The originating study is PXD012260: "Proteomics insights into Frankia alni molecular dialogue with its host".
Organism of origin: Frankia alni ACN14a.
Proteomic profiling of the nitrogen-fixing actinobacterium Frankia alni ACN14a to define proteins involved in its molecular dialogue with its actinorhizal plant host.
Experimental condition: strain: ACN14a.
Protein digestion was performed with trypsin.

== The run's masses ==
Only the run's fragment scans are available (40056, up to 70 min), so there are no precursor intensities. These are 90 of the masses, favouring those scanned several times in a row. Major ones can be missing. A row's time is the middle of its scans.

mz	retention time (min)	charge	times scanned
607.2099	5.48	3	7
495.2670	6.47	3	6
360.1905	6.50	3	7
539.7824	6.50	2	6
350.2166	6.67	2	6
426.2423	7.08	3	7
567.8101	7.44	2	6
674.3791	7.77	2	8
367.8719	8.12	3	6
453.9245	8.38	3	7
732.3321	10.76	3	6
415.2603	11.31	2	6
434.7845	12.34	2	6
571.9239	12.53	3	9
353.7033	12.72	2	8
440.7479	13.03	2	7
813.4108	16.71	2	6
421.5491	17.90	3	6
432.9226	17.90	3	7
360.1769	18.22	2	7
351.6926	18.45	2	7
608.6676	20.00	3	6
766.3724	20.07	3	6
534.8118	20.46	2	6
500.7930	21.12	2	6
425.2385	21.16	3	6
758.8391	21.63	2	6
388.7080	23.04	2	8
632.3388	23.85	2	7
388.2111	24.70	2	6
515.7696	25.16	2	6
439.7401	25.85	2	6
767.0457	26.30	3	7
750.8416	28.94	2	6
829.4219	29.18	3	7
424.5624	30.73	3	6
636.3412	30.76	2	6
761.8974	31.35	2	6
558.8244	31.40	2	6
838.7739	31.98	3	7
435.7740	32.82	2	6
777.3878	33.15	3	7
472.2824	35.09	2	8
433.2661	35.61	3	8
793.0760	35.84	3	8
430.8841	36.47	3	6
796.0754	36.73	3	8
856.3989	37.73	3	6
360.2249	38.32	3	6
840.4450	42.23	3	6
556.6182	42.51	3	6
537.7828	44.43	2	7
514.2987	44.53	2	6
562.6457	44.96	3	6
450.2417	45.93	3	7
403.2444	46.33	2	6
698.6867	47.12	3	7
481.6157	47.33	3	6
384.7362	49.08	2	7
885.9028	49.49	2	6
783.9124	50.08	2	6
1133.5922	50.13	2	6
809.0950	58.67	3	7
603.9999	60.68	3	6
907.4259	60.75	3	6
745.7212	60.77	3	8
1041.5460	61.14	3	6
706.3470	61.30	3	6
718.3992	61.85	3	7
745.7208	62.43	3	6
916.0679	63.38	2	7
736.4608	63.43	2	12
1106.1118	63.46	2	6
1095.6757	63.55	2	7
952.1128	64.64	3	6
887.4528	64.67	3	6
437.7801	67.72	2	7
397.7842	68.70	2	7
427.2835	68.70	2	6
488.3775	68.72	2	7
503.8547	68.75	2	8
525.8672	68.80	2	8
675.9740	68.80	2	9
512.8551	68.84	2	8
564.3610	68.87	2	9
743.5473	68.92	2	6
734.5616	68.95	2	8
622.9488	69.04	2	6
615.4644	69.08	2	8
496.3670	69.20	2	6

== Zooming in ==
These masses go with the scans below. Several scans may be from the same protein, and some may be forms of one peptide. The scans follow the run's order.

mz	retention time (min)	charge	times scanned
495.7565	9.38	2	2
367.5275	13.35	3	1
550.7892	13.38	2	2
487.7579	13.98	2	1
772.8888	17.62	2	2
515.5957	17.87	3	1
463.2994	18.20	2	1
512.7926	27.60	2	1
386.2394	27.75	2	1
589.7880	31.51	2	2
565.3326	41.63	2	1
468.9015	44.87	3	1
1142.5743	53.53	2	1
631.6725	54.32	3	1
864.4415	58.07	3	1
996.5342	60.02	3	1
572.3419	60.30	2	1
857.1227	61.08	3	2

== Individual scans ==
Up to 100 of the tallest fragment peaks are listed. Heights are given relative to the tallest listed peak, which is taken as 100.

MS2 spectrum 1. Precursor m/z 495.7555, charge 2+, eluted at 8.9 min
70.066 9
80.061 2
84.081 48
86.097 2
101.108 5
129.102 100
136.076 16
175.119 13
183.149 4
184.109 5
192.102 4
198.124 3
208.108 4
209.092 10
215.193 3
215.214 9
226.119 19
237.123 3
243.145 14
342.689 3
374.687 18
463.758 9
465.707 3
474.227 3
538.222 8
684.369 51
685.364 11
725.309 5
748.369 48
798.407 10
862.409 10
Rank 1: KNPIM[Oxidation]SER
ID confidence: confident, 99%
Ions assigned: P immonium (70.066), K-NH3 immonium (84.081), L/I immonium (86.097), a1 (101.108), y1 (175.119), b2-NH3 (226.119), b2 (243.145), y6-CH4SO^2+ (342.689), y6^2+ (374.687), precursor-CH4SO^2+ (463.758), y4-CH4SO (474.227), y6-CH4SO (684.369), y6 (748.369), y7-CH4SO (798.407), y7 (862.409)

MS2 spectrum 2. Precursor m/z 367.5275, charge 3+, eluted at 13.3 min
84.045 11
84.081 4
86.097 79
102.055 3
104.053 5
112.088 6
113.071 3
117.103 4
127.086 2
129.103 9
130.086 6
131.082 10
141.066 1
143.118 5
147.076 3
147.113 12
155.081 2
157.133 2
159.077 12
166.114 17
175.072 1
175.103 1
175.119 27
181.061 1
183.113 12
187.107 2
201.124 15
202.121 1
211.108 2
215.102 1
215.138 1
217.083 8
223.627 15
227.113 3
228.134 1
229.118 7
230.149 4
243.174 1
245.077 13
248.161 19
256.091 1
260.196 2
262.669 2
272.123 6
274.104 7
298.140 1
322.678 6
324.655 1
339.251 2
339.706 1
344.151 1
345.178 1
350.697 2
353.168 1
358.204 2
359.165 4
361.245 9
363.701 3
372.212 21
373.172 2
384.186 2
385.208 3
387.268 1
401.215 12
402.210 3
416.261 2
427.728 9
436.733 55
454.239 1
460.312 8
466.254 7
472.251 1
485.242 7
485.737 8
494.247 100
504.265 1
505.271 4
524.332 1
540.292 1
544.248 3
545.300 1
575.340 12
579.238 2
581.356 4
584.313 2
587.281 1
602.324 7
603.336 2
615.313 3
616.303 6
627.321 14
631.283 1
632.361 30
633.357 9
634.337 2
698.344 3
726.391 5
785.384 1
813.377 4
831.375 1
Rank 1: LDEVSRPER
ID confidence: confident, 99%
Ions assigned: E-H2O immonium (84.045), L/I immonium (86.097), E immonium (102.055), R-NH3 immonium (112.088), y1 (175.119), int VS (187.107), a2 (201.124), b2-H2O (211.108), int DE-CO (217.083), b2 (229.118), int DE (245.077), y5^2+ (322.678), y6-NH3^2+ (363.701), y6^2+ (372.212), y3-NH3 (384.186), y3 (401.215), y7-H2O^2+ (427.728), y7^2+ (436.733), int EVSR (472.251), y8-H2O^2+ (485.242), y8-NH3^2+ (485.737), y8^2+ (494.247), y4-NH3 (540.292), y5-NH3 (627.321), y6-NH3 (726.391)
Likely interfering peptide: TGDVITK (2+), giving y1 (147.113), b2 (159.077), y2 (248.161), b3 (274.104), y3 (361.245), b4 (373.172), y4 (460.312), y5 (575.340), y6 (632.361)

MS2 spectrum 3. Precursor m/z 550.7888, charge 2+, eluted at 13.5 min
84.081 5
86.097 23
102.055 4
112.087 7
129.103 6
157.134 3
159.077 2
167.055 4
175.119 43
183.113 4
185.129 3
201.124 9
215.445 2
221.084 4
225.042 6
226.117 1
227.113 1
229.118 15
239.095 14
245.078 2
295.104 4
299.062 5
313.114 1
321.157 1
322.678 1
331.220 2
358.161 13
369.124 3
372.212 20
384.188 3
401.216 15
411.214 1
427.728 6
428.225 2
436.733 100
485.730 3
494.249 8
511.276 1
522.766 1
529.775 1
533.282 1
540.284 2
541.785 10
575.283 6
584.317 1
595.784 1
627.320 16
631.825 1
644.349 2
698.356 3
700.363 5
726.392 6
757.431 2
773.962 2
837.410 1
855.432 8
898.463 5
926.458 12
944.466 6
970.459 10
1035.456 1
The same neutral mass as scan 2, in a different charge state and at about the same time. Recurring here: that scan's b2, y1, y3, y5^2+, y6^2+, y7^2+ and y8^2+.
Rank 1: LDEVSRPER
ID confidence: confident, 99%
Ions assigned: L/I immonium (86.097), E immonium (102.055), R-NH3 immonium (112.087), y1 (175.119), a2 (201.124), b2 (229.118), int DE (245.078), y5^2+ (322.678), b3 (358.161), y6^2+ (372.212), y3-NH3 (384.188), y3 (401.216), y7-H2O^2+ (427.728), y7-NH3^2+ (428.225), y7^2+ (436.733), y8-NH3^2+ (485.730), y8^2+ (494.249), precursor-H2O^2+ (541.785), y5-NH3 (627.320), y5 (644.349), b6 (700.363), y6-NH3 (726.392), y7-NH3 (855.432), a8 (898.463), b8 (926.458), y8-NH3 (970.459)

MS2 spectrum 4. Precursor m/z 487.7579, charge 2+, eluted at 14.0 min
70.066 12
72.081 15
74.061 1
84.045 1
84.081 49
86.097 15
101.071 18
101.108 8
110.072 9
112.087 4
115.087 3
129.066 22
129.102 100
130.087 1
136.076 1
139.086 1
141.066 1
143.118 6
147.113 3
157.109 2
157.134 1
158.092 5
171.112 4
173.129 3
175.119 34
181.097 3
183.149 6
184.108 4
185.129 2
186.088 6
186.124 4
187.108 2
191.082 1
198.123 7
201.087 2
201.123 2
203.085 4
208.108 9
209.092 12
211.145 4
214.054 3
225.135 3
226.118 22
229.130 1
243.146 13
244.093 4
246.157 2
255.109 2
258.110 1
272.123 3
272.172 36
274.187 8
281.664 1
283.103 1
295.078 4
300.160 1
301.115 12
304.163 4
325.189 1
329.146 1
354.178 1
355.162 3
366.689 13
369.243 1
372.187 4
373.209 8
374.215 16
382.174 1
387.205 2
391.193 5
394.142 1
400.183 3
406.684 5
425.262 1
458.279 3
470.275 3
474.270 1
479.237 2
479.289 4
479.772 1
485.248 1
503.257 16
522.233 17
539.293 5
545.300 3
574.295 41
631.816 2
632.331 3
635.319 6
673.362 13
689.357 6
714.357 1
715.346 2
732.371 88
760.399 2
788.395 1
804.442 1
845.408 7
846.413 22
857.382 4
Compared with scan 1, the neutral mass is about 16.00 Da lighter. The peaks in common include that scan's b2 and y1. Shifted by that mass, divided by the ion's charge: scan 1's y6 to 732.371, y6^2+ to 366.689, y7 to 846.413.
Rank 1: KNPIMSER
ID confidence: confident, 99%
Ions assigned: P immonium (70.066), E-H2O immonium (84.045), K-NH3 immonium (84.081), L/I immonium (86.097), a1 (101.108), R-NH3 immonium (112.087), y1-H2O (157.109), y1-NH3 (158.092), y1 (175.119), b2-H2O (225.135), b2-NH3 (226.118), b2 (243.146), y2 (304.163), int NPI (325.189), y6^2+ (366.689), y3 (391.193), y4 (522.233), y5 (635.319), y6-H2O (714.357), y6-NH3 (715.346), y6 (732.371), y7 (846.413)

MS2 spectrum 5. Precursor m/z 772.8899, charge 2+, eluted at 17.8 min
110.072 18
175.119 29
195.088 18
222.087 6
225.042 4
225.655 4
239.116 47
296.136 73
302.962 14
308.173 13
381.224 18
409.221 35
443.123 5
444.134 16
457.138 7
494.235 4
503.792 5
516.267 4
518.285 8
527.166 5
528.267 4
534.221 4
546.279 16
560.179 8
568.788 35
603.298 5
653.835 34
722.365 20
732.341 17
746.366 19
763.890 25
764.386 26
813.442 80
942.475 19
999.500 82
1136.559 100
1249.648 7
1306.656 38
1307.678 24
Rank 1: THGIHGEPTVFGHR
ID confidence: confident, 99%
Ions assigned: H immonium (110.072), y1 (175.119), int HG (195.088), b2 (239.116), b3 (296.136), int HGI (308.173), a4 (381.224), b4 (409.221), y4 (516.267), a5 (518.285), b5-H2O (528.267), b5 (546.279), y10^2+ (568.788), b6 (603.298), y12^2+ (653.835), y13^2+ (722.365), b7 (732.341), precursor-H2O^2+ (763.890), precursor-NH3^2+ (764.386), y7 (813.442), y8 (942.475), y9 (999.500), y10 (1136.559), y11 (1249.648), y12 (1306.656)

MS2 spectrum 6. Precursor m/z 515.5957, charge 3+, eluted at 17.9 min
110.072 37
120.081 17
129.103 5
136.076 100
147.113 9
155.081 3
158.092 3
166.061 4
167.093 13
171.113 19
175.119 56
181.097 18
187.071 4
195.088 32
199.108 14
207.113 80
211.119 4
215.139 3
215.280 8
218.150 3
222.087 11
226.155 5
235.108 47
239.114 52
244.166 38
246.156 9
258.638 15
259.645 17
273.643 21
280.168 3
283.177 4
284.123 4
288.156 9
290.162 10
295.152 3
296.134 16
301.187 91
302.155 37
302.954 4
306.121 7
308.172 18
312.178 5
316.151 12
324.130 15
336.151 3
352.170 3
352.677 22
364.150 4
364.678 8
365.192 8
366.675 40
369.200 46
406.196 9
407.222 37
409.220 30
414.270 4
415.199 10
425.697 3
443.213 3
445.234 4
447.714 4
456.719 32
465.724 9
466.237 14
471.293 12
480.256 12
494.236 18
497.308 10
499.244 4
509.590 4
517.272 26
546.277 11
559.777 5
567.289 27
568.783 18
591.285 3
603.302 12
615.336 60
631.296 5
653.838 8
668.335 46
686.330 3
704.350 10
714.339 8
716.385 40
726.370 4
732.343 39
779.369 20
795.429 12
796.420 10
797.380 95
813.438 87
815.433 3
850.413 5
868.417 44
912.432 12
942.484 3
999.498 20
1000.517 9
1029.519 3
Same neutral mass as scan 5, in a different charge state and at about the same time. The peaks in common include that scan's b6, b7, y1, y7, y8, y9, y10^2+ and y12^2+.
Rank 1: THGIHGEPTVFGHR
ID confidence: confident, 99%
Ions assigned: H immonium (110.072), F immonium (120.081), y1-NH3 (158.092), int HG-CO (167.093), int GI (171.113), y1 (175.119), int PT-H2O (181.097), int GE (187.071), int HG (195.088), int PT (199.108), a2 (211.119), b2 (239.114), y4^2+ (258.638), b5^2+ (273.643), int GEP (284.123), y2-NH3 (295.152), b3 (296.134), b6^2+ (302.155), int HGE-H2O (306.121), y5^2+ (308.172), y2 (312.178), int HGE (324.130), y3-NH3 (352.170), int GIHG (365.192), b7^2+ (366.675), y3 (369.200), b8-H2O^2+ (406.196), y7^2+ (407.222), b4 (409.220), b8^2+ (415.199), int HGIH (445.234), b9-H2O^2+ (456.719), b9^2+ (465.724), y4-NH3 (499.244), precursor-H2O^3+ (509.590), b5 (546.277), y10-H2O^2+ (559.777), y10^2+ (568.783), b6 (603.302), y5 (615.336), y12^2+ (653.838), a7 (704.350), b7-H2O (714.339), y6 (716.385), b7 (732.343), y7-H2O (795.429), y7 (813.438), b9-H2O (912.432), y8 (942.484), y9 (999.498), b10 (1029.519)
Likely interfering peptide: YAETSAYAR (2+), giving b2 (235.108), y2 (246.156), b3 (364.150), y4 (480.256), y5 (567.289), y6 (668.335), y7 (797.380), y8 (868.417)

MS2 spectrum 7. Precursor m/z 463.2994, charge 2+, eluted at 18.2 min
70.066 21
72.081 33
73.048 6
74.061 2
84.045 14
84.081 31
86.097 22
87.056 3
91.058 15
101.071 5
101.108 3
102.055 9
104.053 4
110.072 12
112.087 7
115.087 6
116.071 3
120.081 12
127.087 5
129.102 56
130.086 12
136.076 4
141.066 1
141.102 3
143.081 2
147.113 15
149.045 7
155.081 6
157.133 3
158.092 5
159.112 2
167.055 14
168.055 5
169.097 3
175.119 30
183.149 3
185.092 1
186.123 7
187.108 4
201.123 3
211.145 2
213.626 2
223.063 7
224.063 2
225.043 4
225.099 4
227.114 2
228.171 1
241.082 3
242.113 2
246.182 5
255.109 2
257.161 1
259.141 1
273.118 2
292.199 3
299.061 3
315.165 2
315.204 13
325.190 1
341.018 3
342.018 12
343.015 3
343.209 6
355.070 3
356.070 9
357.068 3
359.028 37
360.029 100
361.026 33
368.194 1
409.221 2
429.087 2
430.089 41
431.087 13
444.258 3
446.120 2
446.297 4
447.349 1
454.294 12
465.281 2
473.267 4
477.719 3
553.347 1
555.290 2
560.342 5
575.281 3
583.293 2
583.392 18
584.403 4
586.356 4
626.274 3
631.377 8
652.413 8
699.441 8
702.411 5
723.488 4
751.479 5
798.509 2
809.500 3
Rank 1: VSRPLVVR
ID confidence: confident, 98%
Ions assigned: P immonium (70.066), V immonium (72.081), L/I immonium (86.097), R-NH3 immonium (112.087), y1-NH3 (158.092), a2 (159.112), b2-H2O (169.097), y1 (175.119), b2 (187.108), y2-NH3 (257.161), y5^2+ (292.199), b3 (343.209), precursor-H2O^2+ (454.294), b5 (553.347), y5 (583.392), b6 (652.413), a7 (723.488), b7 (751.479), y7-NH3 (809.500)

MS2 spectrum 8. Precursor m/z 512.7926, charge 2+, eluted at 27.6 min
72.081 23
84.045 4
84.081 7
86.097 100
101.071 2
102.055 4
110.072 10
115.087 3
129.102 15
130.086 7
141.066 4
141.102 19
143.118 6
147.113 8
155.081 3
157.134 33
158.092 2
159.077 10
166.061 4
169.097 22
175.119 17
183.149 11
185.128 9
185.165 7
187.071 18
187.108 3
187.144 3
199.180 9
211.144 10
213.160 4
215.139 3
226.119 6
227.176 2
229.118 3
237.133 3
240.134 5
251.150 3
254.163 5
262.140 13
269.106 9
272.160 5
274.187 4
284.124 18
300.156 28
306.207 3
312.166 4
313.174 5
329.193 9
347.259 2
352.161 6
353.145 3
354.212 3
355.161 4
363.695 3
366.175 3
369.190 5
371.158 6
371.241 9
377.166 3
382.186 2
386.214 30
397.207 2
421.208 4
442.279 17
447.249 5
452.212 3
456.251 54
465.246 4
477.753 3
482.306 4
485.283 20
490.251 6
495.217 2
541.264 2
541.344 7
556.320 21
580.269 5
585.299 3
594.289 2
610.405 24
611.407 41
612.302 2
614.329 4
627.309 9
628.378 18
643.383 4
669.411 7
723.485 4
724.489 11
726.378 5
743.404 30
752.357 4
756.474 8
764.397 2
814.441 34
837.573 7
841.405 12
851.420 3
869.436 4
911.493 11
Rank 1: IPADSVAPVR
ID confidence: confident, 99%
Ions assigned: V immonium (72.081), L/I immonium (86.097), y1-NH3 (158.092), y1 (175.119), a2 (183.149), b2 (211.144), y2 (274.187), int PAD (284.124), y3-NH3 (354.212), y7-NH3^2+ (363.695), int PADS (371.158), y3 (371.241), b4 (397.207), y4 (442.279), y9-H2O^2+ (447.249), y9^2+ (456.251), int PADSVA (541.264), y5 (541.344), y6 (628.378), y7-NH3 (726.378), y7 (743.404), y8 (814.441), y9 (911.493)

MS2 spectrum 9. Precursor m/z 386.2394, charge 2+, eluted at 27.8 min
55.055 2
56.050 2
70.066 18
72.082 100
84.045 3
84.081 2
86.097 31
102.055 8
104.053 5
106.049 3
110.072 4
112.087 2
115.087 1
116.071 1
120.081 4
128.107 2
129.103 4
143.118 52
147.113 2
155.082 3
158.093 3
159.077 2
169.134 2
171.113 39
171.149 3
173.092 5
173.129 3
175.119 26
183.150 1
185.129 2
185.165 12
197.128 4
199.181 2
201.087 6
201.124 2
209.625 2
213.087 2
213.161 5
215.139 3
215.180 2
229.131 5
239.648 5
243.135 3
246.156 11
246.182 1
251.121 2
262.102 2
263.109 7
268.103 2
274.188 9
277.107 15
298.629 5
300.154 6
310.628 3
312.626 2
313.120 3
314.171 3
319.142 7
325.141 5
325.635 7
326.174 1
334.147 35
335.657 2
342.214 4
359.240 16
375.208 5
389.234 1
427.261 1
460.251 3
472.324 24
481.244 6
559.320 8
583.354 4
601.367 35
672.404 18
Rank 1: VAEILAR
ID confidence: confident, 99%
Ions assigned: V immonium (72.082), E-H2O immonium (84.045), L/I immonium (86.097), E immonium (102.055), R-NH3 immonium (112.087), a2 (143.118), y1-NH3 (158.093), b2 (171.113), int AE-CO (173.092), y1 (175.119), int LA (185.129), int AE (201.087), int EI-CO (215.139), y2-NH3 (229.131), int EI (243.135), y2 (246.156), b3 (300.154), int AEI (314.171), y3-NH3 (342.214), y3 (359.240), y4 (472.324), y5-H2O (583.354), y5 (601.367), y6 (672.404)

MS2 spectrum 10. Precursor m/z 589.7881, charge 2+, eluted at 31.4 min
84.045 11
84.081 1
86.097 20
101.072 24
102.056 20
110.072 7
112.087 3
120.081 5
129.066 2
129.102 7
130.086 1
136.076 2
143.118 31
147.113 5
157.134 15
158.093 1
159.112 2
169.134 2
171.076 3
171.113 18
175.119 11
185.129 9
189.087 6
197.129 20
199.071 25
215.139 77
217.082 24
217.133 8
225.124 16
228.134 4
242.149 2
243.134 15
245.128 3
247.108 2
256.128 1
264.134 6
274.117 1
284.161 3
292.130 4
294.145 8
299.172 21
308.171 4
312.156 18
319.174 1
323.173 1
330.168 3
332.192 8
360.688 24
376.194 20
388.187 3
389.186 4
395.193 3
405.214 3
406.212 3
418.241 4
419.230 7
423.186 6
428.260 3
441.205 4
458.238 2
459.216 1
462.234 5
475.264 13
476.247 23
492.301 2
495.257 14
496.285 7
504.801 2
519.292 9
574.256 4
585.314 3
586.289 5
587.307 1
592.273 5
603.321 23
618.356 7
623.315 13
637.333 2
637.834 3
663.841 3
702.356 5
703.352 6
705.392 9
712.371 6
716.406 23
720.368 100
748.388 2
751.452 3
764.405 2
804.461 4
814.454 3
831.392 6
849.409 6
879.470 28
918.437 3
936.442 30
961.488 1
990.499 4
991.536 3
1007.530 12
Rank 1: ELSEPFGSGQK
ID confidence: confident, 99%
Ions assigned: E-H2O immonium (84.045), K-NH3 immonium (84.081), L/I immonium (86.097), Q immonium (101.072), a1 (102.056), F immonium (120.081), y1-H2O (129.102), y1-NH3 (130.086), y1 (147.113), int SE-CO (189.087), int SE-H2O (199.071), a2 (215.139), int SE (217.082), int PF-CO (217.133), b2-H2O (225.124), b2 (243.134), int PF (245.128), int FGS-H2O (274.117), int FGS (292.130), b3 (330.168), y3 (332.192), y7^2+ (360.688), int PFGS (389.186), y4 (419.230), b4-H2O (441.205), y5-H2O (458.238), b4 (459.216), y5 (476.247), y6 (623.315), y7-H2O (702.356), y7 (720.368), y8-H2O (831.392), y8 (849.409), y9-H2O (918.437), y9 (936.442)
Likely interfering peptide: ALVAHPGPAM[Oxidation]VSVTGSVR (3+), giving y1 (175.119), b2 (185.129), y4 (418.241), y5 (519.292), y6 (618.356), y7 (705.392), y8 (804.461), b9 (814.454), b10 (961.488)

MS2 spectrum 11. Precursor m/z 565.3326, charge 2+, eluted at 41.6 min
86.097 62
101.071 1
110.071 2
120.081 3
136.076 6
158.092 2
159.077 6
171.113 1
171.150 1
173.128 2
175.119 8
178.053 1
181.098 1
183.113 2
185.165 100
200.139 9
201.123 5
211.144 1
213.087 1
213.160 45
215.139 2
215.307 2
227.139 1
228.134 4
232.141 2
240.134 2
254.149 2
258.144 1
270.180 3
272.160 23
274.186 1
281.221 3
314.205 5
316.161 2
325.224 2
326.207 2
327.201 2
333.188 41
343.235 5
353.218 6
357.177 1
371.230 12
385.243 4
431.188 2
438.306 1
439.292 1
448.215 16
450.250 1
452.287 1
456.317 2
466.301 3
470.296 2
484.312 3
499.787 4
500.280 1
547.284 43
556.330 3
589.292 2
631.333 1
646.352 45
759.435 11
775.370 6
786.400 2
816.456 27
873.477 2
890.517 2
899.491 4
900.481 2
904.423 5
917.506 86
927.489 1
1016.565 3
Rank 1: LVTGLVVDTGR
ID confidence: confident, 99%
Ions assigned: L/I immonium (86.097), y1-NH3 (158.092), int TG (159.077), int GL (171.113), int VT-CO (173.128), y1 (175.119), int VT-H2O (183.113), a2 (185.165), int VT (201.123), b2 (213.160), y2 (232.141), int VTG-H2O (240.134), int TGL-H2O (254.149), int VTG (258.144), int GLV (270.180), int TGL (272.160), b3 (314.205), y3-NH3 (316.161), y3 (333.188), a4 (343.235), b4-H2O (353.218), b4 (371.230), y4-NH3 (431.188), y4 (448.215), y9-H2O^2+ (450.250), a5 (456.317), b5-H2O (466.301), b5 (484.312), y10-H2O^2+ (499.787), y10-NH3^2+ (500.280), y5 (547.284), precursor-H2O^2+ (556.330), y6 (646.352), y7 (759.435), y8 (816.456), y9-H2O (899.491), y9-NH3 (900.481), y9 (917.506), y10 (1016.565)

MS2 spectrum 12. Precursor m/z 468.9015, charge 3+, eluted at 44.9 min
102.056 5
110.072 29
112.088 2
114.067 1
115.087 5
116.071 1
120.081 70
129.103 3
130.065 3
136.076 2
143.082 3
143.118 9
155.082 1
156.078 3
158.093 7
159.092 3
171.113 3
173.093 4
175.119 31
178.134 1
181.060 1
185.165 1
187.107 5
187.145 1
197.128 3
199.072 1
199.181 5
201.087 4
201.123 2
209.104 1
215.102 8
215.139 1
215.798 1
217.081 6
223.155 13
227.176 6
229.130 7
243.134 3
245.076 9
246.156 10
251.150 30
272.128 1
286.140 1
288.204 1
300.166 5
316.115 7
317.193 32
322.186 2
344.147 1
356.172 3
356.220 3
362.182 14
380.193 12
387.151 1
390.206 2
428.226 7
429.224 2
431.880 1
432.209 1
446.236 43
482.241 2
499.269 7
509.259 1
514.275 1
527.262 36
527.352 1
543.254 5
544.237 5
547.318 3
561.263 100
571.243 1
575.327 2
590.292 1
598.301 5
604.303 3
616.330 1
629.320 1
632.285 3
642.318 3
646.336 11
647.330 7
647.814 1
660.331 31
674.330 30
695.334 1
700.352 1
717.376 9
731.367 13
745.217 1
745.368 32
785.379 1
Rank 1: HLEFFAVDEAAR
ID confidence: confident, 99%
Ions assigned: E immonium (102.056), H immonium (110.072), R-NH3 immonium (112.088), int AA-CO (115.087), F immonium (120.081), int AA (143.082), int AV-CO (143.118), y1-NH3 (158.093), int AV (171.113), int EA-CO (173.093), y1 (175.119), int VD-CO (187.107), int EA (201.087), int VD (215.102), int LE-CO (215.139), int DE-CO (217.081), a2 (223.155), y2-NH3 (229.130), int LE (243.134), int DE (245.076), y2 (246.156), b2 (251.150), y5-H2O^2+ (272.128), int AVD (286.140), y3-NH3 (300.166), int DEA (316.115), y3 (317.193), int VDE (344.147), b3-H2O (362.182), b3 (380.193), int DEAA (387.151), int LEF (390.206), y4-H2O (428.226), y4 (446.236), a4 (499.269), b4 (527.262), y5-H2O (543.254), y5-NH3 (544.237), y5 (561.263), y6-H2O (642.318), a5 (646.336), y6 (660.331), b5 (674.330), a6 (717.376), y7 (731.367), b6 (745.368)

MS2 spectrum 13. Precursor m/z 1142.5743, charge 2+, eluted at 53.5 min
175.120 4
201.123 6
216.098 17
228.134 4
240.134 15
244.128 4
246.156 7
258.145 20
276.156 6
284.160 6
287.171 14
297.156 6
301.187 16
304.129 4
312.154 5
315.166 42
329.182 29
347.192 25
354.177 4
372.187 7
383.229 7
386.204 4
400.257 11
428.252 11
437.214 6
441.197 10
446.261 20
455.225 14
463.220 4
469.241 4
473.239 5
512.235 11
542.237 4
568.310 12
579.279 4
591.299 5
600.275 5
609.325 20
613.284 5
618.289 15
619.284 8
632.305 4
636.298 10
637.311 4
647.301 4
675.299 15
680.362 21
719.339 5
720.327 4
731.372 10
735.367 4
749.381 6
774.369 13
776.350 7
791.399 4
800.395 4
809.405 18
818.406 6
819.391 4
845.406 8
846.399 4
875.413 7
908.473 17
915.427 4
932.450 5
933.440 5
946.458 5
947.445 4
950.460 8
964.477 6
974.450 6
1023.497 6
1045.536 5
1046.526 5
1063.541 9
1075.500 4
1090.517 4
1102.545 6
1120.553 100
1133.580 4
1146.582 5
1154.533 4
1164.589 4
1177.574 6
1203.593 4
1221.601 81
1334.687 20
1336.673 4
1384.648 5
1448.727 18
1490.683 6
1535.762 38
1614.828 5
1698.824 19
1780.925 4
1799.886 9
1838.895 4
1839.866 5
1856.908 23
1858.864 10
Rank 1: ISGAVGTYSNITPDVEAYVAEK
ID confidence: confident, 99%
Ions assigned: b2 (201.123), int SGA (216.098), int NI (228.134), b3-H2O (240.134), b3 (258.145), y2 (276.156), int SNI-H2O (297.156), a4 (301.187), int PDV (312.154), int SNI (315.166), b4 (329.182), y3 (347.192), a5 (400.257), b5 (428.252), int PDVE (441.197), y4 (446.261), int VEAY (463.220), int PDVEA (512.235), b7-H2O (568.310), y5 (609.325), int PDVEAY (675.299), y6 (680.362), b8-H2O (731.372), b8 (749.381), y7-H2O (791.399), y7 (809.405), b9-H2O (818.406), y8 (908.473), b10-H2O (932.450), b10-NH3 (933.440), b10 (950.460), y9 (1023.497), b11-H2O (1045.536), b11 (1063.541), y10-H2O (1102.545), y10 (1120.553), b12-H2O (1146.582), b12 (1164.589), y11-H2O (1203.593), y11 (1221.601), y12 (1334.687), y13 (1448.727), y14 (1535.762), y15 (1698.824), y16 (1799.886), b18 (1838.895), y17-NH3 (1839.866), y17 (1856.908)

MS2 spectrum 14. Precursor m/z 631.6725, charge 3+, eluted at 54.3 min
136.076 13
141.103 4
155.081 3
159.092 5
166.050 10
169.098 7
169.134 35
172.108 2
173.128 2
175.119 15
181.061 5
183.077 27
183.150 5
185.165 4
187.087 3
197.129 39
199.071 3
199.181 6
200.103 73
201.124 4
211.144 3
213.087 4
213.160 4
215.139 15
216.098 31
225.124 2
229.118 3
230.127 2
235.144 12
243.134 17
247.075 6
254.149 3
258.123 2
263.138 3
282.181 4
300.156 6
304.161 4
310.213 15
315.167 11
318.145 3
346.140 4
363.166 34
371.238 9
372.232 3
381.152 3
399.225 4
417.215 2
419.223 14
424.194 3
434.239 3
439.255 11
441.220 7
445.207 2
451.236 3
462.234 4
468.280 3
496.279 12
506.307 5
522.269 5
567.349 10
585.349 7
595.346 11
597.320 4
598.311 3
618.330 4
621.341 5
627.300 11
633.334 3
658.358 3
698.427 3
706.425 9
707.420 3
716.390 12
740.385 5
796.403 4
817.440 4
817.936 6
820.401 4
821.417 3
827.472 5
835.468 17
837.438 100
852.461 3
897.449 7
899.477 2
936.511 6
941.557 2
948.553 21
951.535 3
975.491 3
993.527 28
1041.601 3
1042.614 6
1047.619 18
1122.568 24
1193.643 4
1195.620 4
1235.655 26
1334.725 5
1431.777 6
Rank 1: AQYVPVLEGVPLWHER
ID confidence: confident, 99%
Ions assigned: Y immonium (136.076), W immonium (159.092), int VP-CO (169.134), a2 (172.108), y1 (175.119), b2-NH3 (183.077), int PL-CO (183.150), int VL-CO (185.165), int VP (197.129), b2 (200.103), int PL (211.144), int VL (213.160), int LE-CO (215.139), int LE-H2O (225.124), int YV-CO (235.144), int LE (243.134), int GVP (254.149), int YV (263.138), int LEG (300.156), y2 (304.161), int PVL (310.213), b3-NH3 (346.140), b3 (363.166), int VLEG (399.225), y6^2+ (419.223), y3-NH3 (424.194), a4 (434.239), int PVLE (439.255), y3 (441.220), b4-NH3 (445.207), b4 (462.234), int PVLEG (496.279), int PVLEGV (595.346), y10^2+ (618.330), y4 (627.300), b6 (658.358), y12^2+ (716.390), y5 (740.385), y6 (837.438), y7 (936.511), y8 (993.527), y9 (1122.568), y10 (1235.655), y11 (1334.725), y12 (1431.777)
Likely interfering peptide: SQVLETVALFR (2+), giving b2 (216.098), b3 (315.167), y4 (506.307), y6 (706.425), y7 (835.468), y8 (948.553), y9 (1047.619)

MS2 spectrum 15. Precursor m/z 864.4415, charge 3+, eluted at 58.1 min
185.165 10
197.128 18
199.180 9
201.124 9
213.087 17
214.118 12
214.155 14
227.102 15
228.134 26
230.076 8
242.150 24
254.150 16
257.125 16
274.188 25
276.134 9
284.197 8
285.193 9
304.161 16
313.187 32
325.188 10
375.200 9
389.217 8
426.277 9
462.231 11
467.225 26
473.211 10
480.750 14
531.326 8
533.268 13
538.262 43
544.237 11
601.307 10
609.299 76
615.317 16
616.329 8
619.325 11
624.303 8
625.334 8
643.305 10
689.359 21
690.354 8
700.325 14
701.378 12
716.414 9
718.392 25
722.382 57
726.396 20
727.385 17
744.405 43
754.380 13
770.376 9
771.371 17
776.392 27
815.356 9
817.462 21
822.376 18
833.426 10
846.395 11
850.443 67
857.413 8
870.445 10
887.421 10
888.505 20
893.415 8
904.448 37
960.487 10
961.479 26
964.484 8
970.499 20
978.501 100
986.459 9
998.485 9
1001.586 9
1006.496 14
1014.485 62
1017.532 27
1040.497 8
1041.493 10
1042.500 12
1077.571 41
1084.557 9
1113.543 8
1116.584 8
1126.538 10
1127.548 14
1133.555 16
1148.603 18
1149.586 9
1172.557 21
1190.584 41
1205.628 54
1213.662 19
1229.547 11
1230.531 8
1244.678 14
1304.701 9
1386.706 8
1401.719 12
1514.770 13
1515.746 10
Rank 1: LGLGFAGQPEYGPVGAVQQLAAYER
ID confidence: fairly confident, 90%
Ions assigned: int PV (197.128), int QL-CO (214.155), int PE (227.102), int VQ (228.134), int QL (242.150), int GPV (254.150), int QQ (257.125), int GFA (276.134), b3 (284.197), y2 (304.161), int QLA (313.187), int PVGA (325.188), int GLGF (375.200), int LGFA (389.217), y3 (467.225), y8-H2O^2+ (480.750), y4 (538.262), int PEYGP (544.237), y5 (609.299), int PEYGPV (643.305), y13^2+ (701.378), a8 (716.414), y6 (722.382), b8-H2O (726.396), b8 (744.405), y7 (850.443), y8-H2O (960.487), y8-NH3 (961.479), b10 (970.499), y8 (978.501), y9 (1077.571), b11 (1133.555), y10 (1148.603), b12 (1190.584), y11 (1205.628), y12 (1304.701), b14 (1386.706), b16 (1514.770)

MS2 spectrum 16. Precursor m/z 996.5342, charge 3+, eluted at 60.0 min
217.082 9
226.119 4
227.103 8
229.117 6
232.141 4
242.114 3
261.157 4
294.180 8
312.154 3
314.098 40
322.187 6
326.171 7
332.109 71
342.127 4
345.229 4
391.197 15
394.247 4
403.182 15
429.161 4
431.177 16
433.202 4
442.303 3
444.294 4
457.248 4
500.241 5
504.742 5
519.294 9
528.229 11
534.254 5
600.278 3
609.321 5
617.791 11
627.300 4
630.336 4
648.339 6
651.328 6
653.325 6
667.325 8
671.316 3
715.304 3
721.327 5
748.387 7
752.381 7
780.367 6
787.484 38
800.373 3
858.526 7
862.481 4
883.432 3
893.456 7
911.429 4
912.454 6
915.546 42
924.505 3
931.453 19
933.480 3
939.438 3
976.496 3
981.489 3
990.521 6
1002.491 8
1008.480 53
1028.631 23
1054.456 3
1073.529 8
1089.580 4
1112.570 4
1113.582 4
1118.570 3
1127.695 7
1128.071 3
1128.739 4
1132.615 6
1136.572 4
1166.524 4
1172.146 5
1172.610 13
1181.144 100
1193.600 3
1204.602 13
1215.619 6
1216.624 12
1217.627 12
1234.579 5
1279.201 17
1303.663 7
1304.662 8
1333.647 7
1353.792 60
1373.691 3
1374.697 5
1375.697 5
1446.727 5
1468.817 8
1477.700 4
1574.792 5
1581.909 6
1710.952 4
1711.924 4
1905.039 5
Rank 1: DTDVPVPPVYGHELDPEVLGAPFVVLGR
ID confidence: fairly confident, 90%
Ions assigned: b2 (217.082), int GAP (226.119), int PE (227.103), int LD (229.117), y2 (232.141), int PVP (294.180), int DVP (312.154), b3-H2O (314.098), int LDP (326.171), b3 (332.109), y3 (345.229), y7^2+ (394.247), a4 (403.182), b4 (431.177), y4 (444.294), int PPVY (457.248), b5 (528.229), b6 (627.300), int PPVYGH (651.328), y7 (787.484), y8 (858.526), y9 (915.546), y17^2+ (924.505), precursor-H2O^3+ (990.521), y10 (1028.631), y11 (1127.695), y21^2+ (1132.615), y22-H2O^2+ (1172.146), y22-NH3^2+ (1172.610), y22^2+ (1181.144), y24^2+ (1279.201), y13 (1353.792), y14 (1468.817), y15 (1581.909), y16 (1710.952), y18 (1905.039)

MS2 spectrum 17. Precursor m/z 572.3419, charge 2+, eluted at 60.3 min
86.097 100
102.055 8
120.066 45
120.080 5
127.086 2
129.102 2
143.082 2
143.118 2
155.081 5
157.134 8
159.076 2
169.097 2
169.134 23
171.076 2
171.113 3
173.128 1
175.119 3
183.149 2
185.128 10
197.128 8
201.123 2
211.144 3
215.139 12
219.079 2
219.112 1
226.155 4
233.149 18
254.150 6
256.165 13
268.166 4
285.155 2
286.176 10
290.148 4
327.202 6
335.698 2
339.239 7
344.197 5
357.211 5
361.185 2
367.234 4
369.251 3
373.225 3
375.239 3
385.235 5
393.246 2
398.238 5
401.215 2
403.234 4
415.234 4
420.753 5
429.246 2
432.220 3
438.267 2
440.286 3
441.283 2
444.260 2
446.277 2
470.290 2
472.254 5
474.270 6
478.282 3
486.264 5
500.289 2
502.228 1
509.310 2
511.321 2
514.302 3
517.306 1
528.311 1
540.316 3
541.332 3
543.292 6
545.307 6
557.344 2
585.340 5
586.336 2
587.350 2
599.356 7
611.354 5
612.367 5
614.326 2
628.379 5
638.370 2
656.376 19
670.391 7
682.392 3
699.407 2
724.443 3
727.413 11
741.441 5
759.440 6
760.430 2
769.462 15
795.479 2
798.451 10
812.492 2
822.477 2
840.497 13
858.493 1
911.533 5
Rank 1: LGPVFAALAALT
ID confidence: confident, 99%
Ions assigned: L/I immonium (86.097), y1-H2O (102.055), y1 (120.066), F immonium (120.080), int GP-CO (127.086), int AA (143.082), a2 (143.118), int GP (155.081), int AL-CO (157.134), int PV-CO (169.134), b2 (171.113), int AL (185.128), int PV (197.128), y2-H2O (215.139), int FA (219.112), y2 (233.149), int GPV (254.150), int AAL (256.165), b3 (268.166), y3-H2O (286.176), int FAA (290.148), int AALA (327.202), a4 (339.239), int PVF (344.197), y4-H2O (357.211), b4 (367.234), int LAAL (369.251), int GPVF (401.215), int FAAL (403.234), int PVFA (415.234), b5 (514.302), y6-H2O (541.332), a6 (557.344), b6 (585.340), int PVFAAL (599.356), y7-H2O (612.367), a7 (628.379), b7-H2O (638.370), b7 (656.376), y8-H2O (759.440), b8 (769.462), b9 (840.497), b10 (911.533)

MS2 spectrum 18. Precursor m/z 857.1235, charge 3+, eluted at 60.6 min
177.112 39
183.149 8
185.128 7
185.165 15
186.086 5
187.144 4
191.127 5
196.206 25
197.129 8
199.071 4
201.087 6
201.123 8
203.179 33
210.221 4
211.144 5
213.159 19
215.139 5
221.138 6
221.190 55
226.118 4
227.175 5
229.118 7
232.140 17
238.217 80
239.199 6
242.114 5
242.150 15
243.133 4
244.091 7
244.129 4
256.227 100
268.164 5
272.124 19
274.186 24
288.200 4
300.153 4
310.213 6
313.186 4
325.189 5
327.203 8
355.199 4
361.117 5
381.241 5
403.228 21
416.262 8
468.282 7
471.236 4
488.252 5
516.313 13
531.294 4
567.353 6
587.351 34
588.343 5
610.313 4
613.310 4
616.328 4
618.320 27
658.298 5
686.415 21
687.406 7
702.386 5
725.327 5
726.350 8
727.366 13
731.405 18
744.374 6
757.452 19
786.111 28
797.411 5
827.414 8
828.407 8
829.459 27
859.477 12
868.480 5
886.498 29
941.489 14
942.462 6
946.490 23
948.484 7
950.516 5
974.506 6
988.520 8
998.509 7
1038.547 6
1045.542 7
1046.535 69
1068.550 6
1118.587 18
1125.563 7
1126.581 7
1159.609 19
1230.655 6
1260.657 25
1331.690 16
Rank 1: DGVANWVAALAGLATLC[Carbamidomethyl]EAVALEVR
ID confidence: confident, 99%
Ions assigned: int VAA (242.150), a3 (244.129), b3 (272.124), y2 (274.186), int EAV (300.153), int ALAG (313.186), int AALA (327.203), int C[Carbamidomethyl]EA (361.117), y3 (403.228), int VANW (471.236), y4 (516.313), y5 (587.351), y6 (686.415), b7-NH3 (725.327), y7 (757.452), y8-H2O (868.480), y8 (886.498), y9 (1046.535), b11 (1068.550), b12 (1125.563), y10 (1159.609), y11 (1260.657), y12 (1331.690)

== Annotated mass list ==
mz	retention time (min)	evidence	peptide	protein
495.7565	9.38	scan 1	KNPIM[Oxidation]SER	purB
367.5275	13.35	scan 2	LDEVSRPER	purB
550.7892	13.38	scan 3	LDEVSRPER	purB
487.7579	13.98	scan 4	KNPIMSER	purB
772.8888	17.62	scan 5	THGIHGEPTVFGHR	purB
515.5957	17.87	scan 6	THGIHGEPTVFGHR	purB
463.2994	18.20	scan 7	VSRPLVVR	Aminoglycoside phosphotransferase domain-containing protein (Q0REZ0)
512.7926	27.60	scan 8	IPADSVAPVR	purB
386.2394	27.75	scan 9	VAEILAR	Aminoglycoside phosphotransferase domain-containing protein (Q0REZ0)
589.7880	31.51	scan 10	ELSEPFGSGQK	purB
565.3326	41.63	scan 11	LVTGLVVDTGR	purB
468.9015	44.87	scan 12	HLEFFAVDEAAR	Aminoglycoside phosphotransferase domain-containing protein (Q0REZ0)
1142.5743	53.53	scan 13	ISGAVGTYSNITPDVEAYVAEK	purB
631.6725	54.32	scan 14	AQYVPVLEGVPLWHER	purB
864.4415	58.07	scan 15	LGLGFAGQPEYGPVGAVQQLAAYER	Aminoglycoside phosphotransferase domain-containing protein (Q0REZ0)
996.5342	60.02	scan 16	DTDVPVPPVYGHELDPEVLGAPFVVLGR	Aminoglycoside phosphotransferase domain-containing protein (Q0REZ0)
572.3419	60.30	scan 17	LGPVFAALAALT	purB
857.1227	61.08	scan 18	DGVANWVAALAGLATLC[Carbamidomethyl]EAVALEVR	purB

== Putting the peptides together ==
- Scans 1, 2, 3, 4, 5, 6, 8, 10, 11, 13, 14, 17 and 18: 10 peptides of Adenylosuccinate lyase (purB, Q0RB98). These scans cover residues 40-49, 142-155, 182-203, 219-243, 252-262, 271-278, 288-303, 332-342, 411-419 and 424-435 of its 435 residues.
- Scans 7, 9, 12, 15 and 16: 5 peptides of Aminoglycoside phosphotransferase domain-containing protein (FRAAL5329, Q0REZ0). These scans cover residues 87-94, 114-148 and 196-232 of its 393 residues.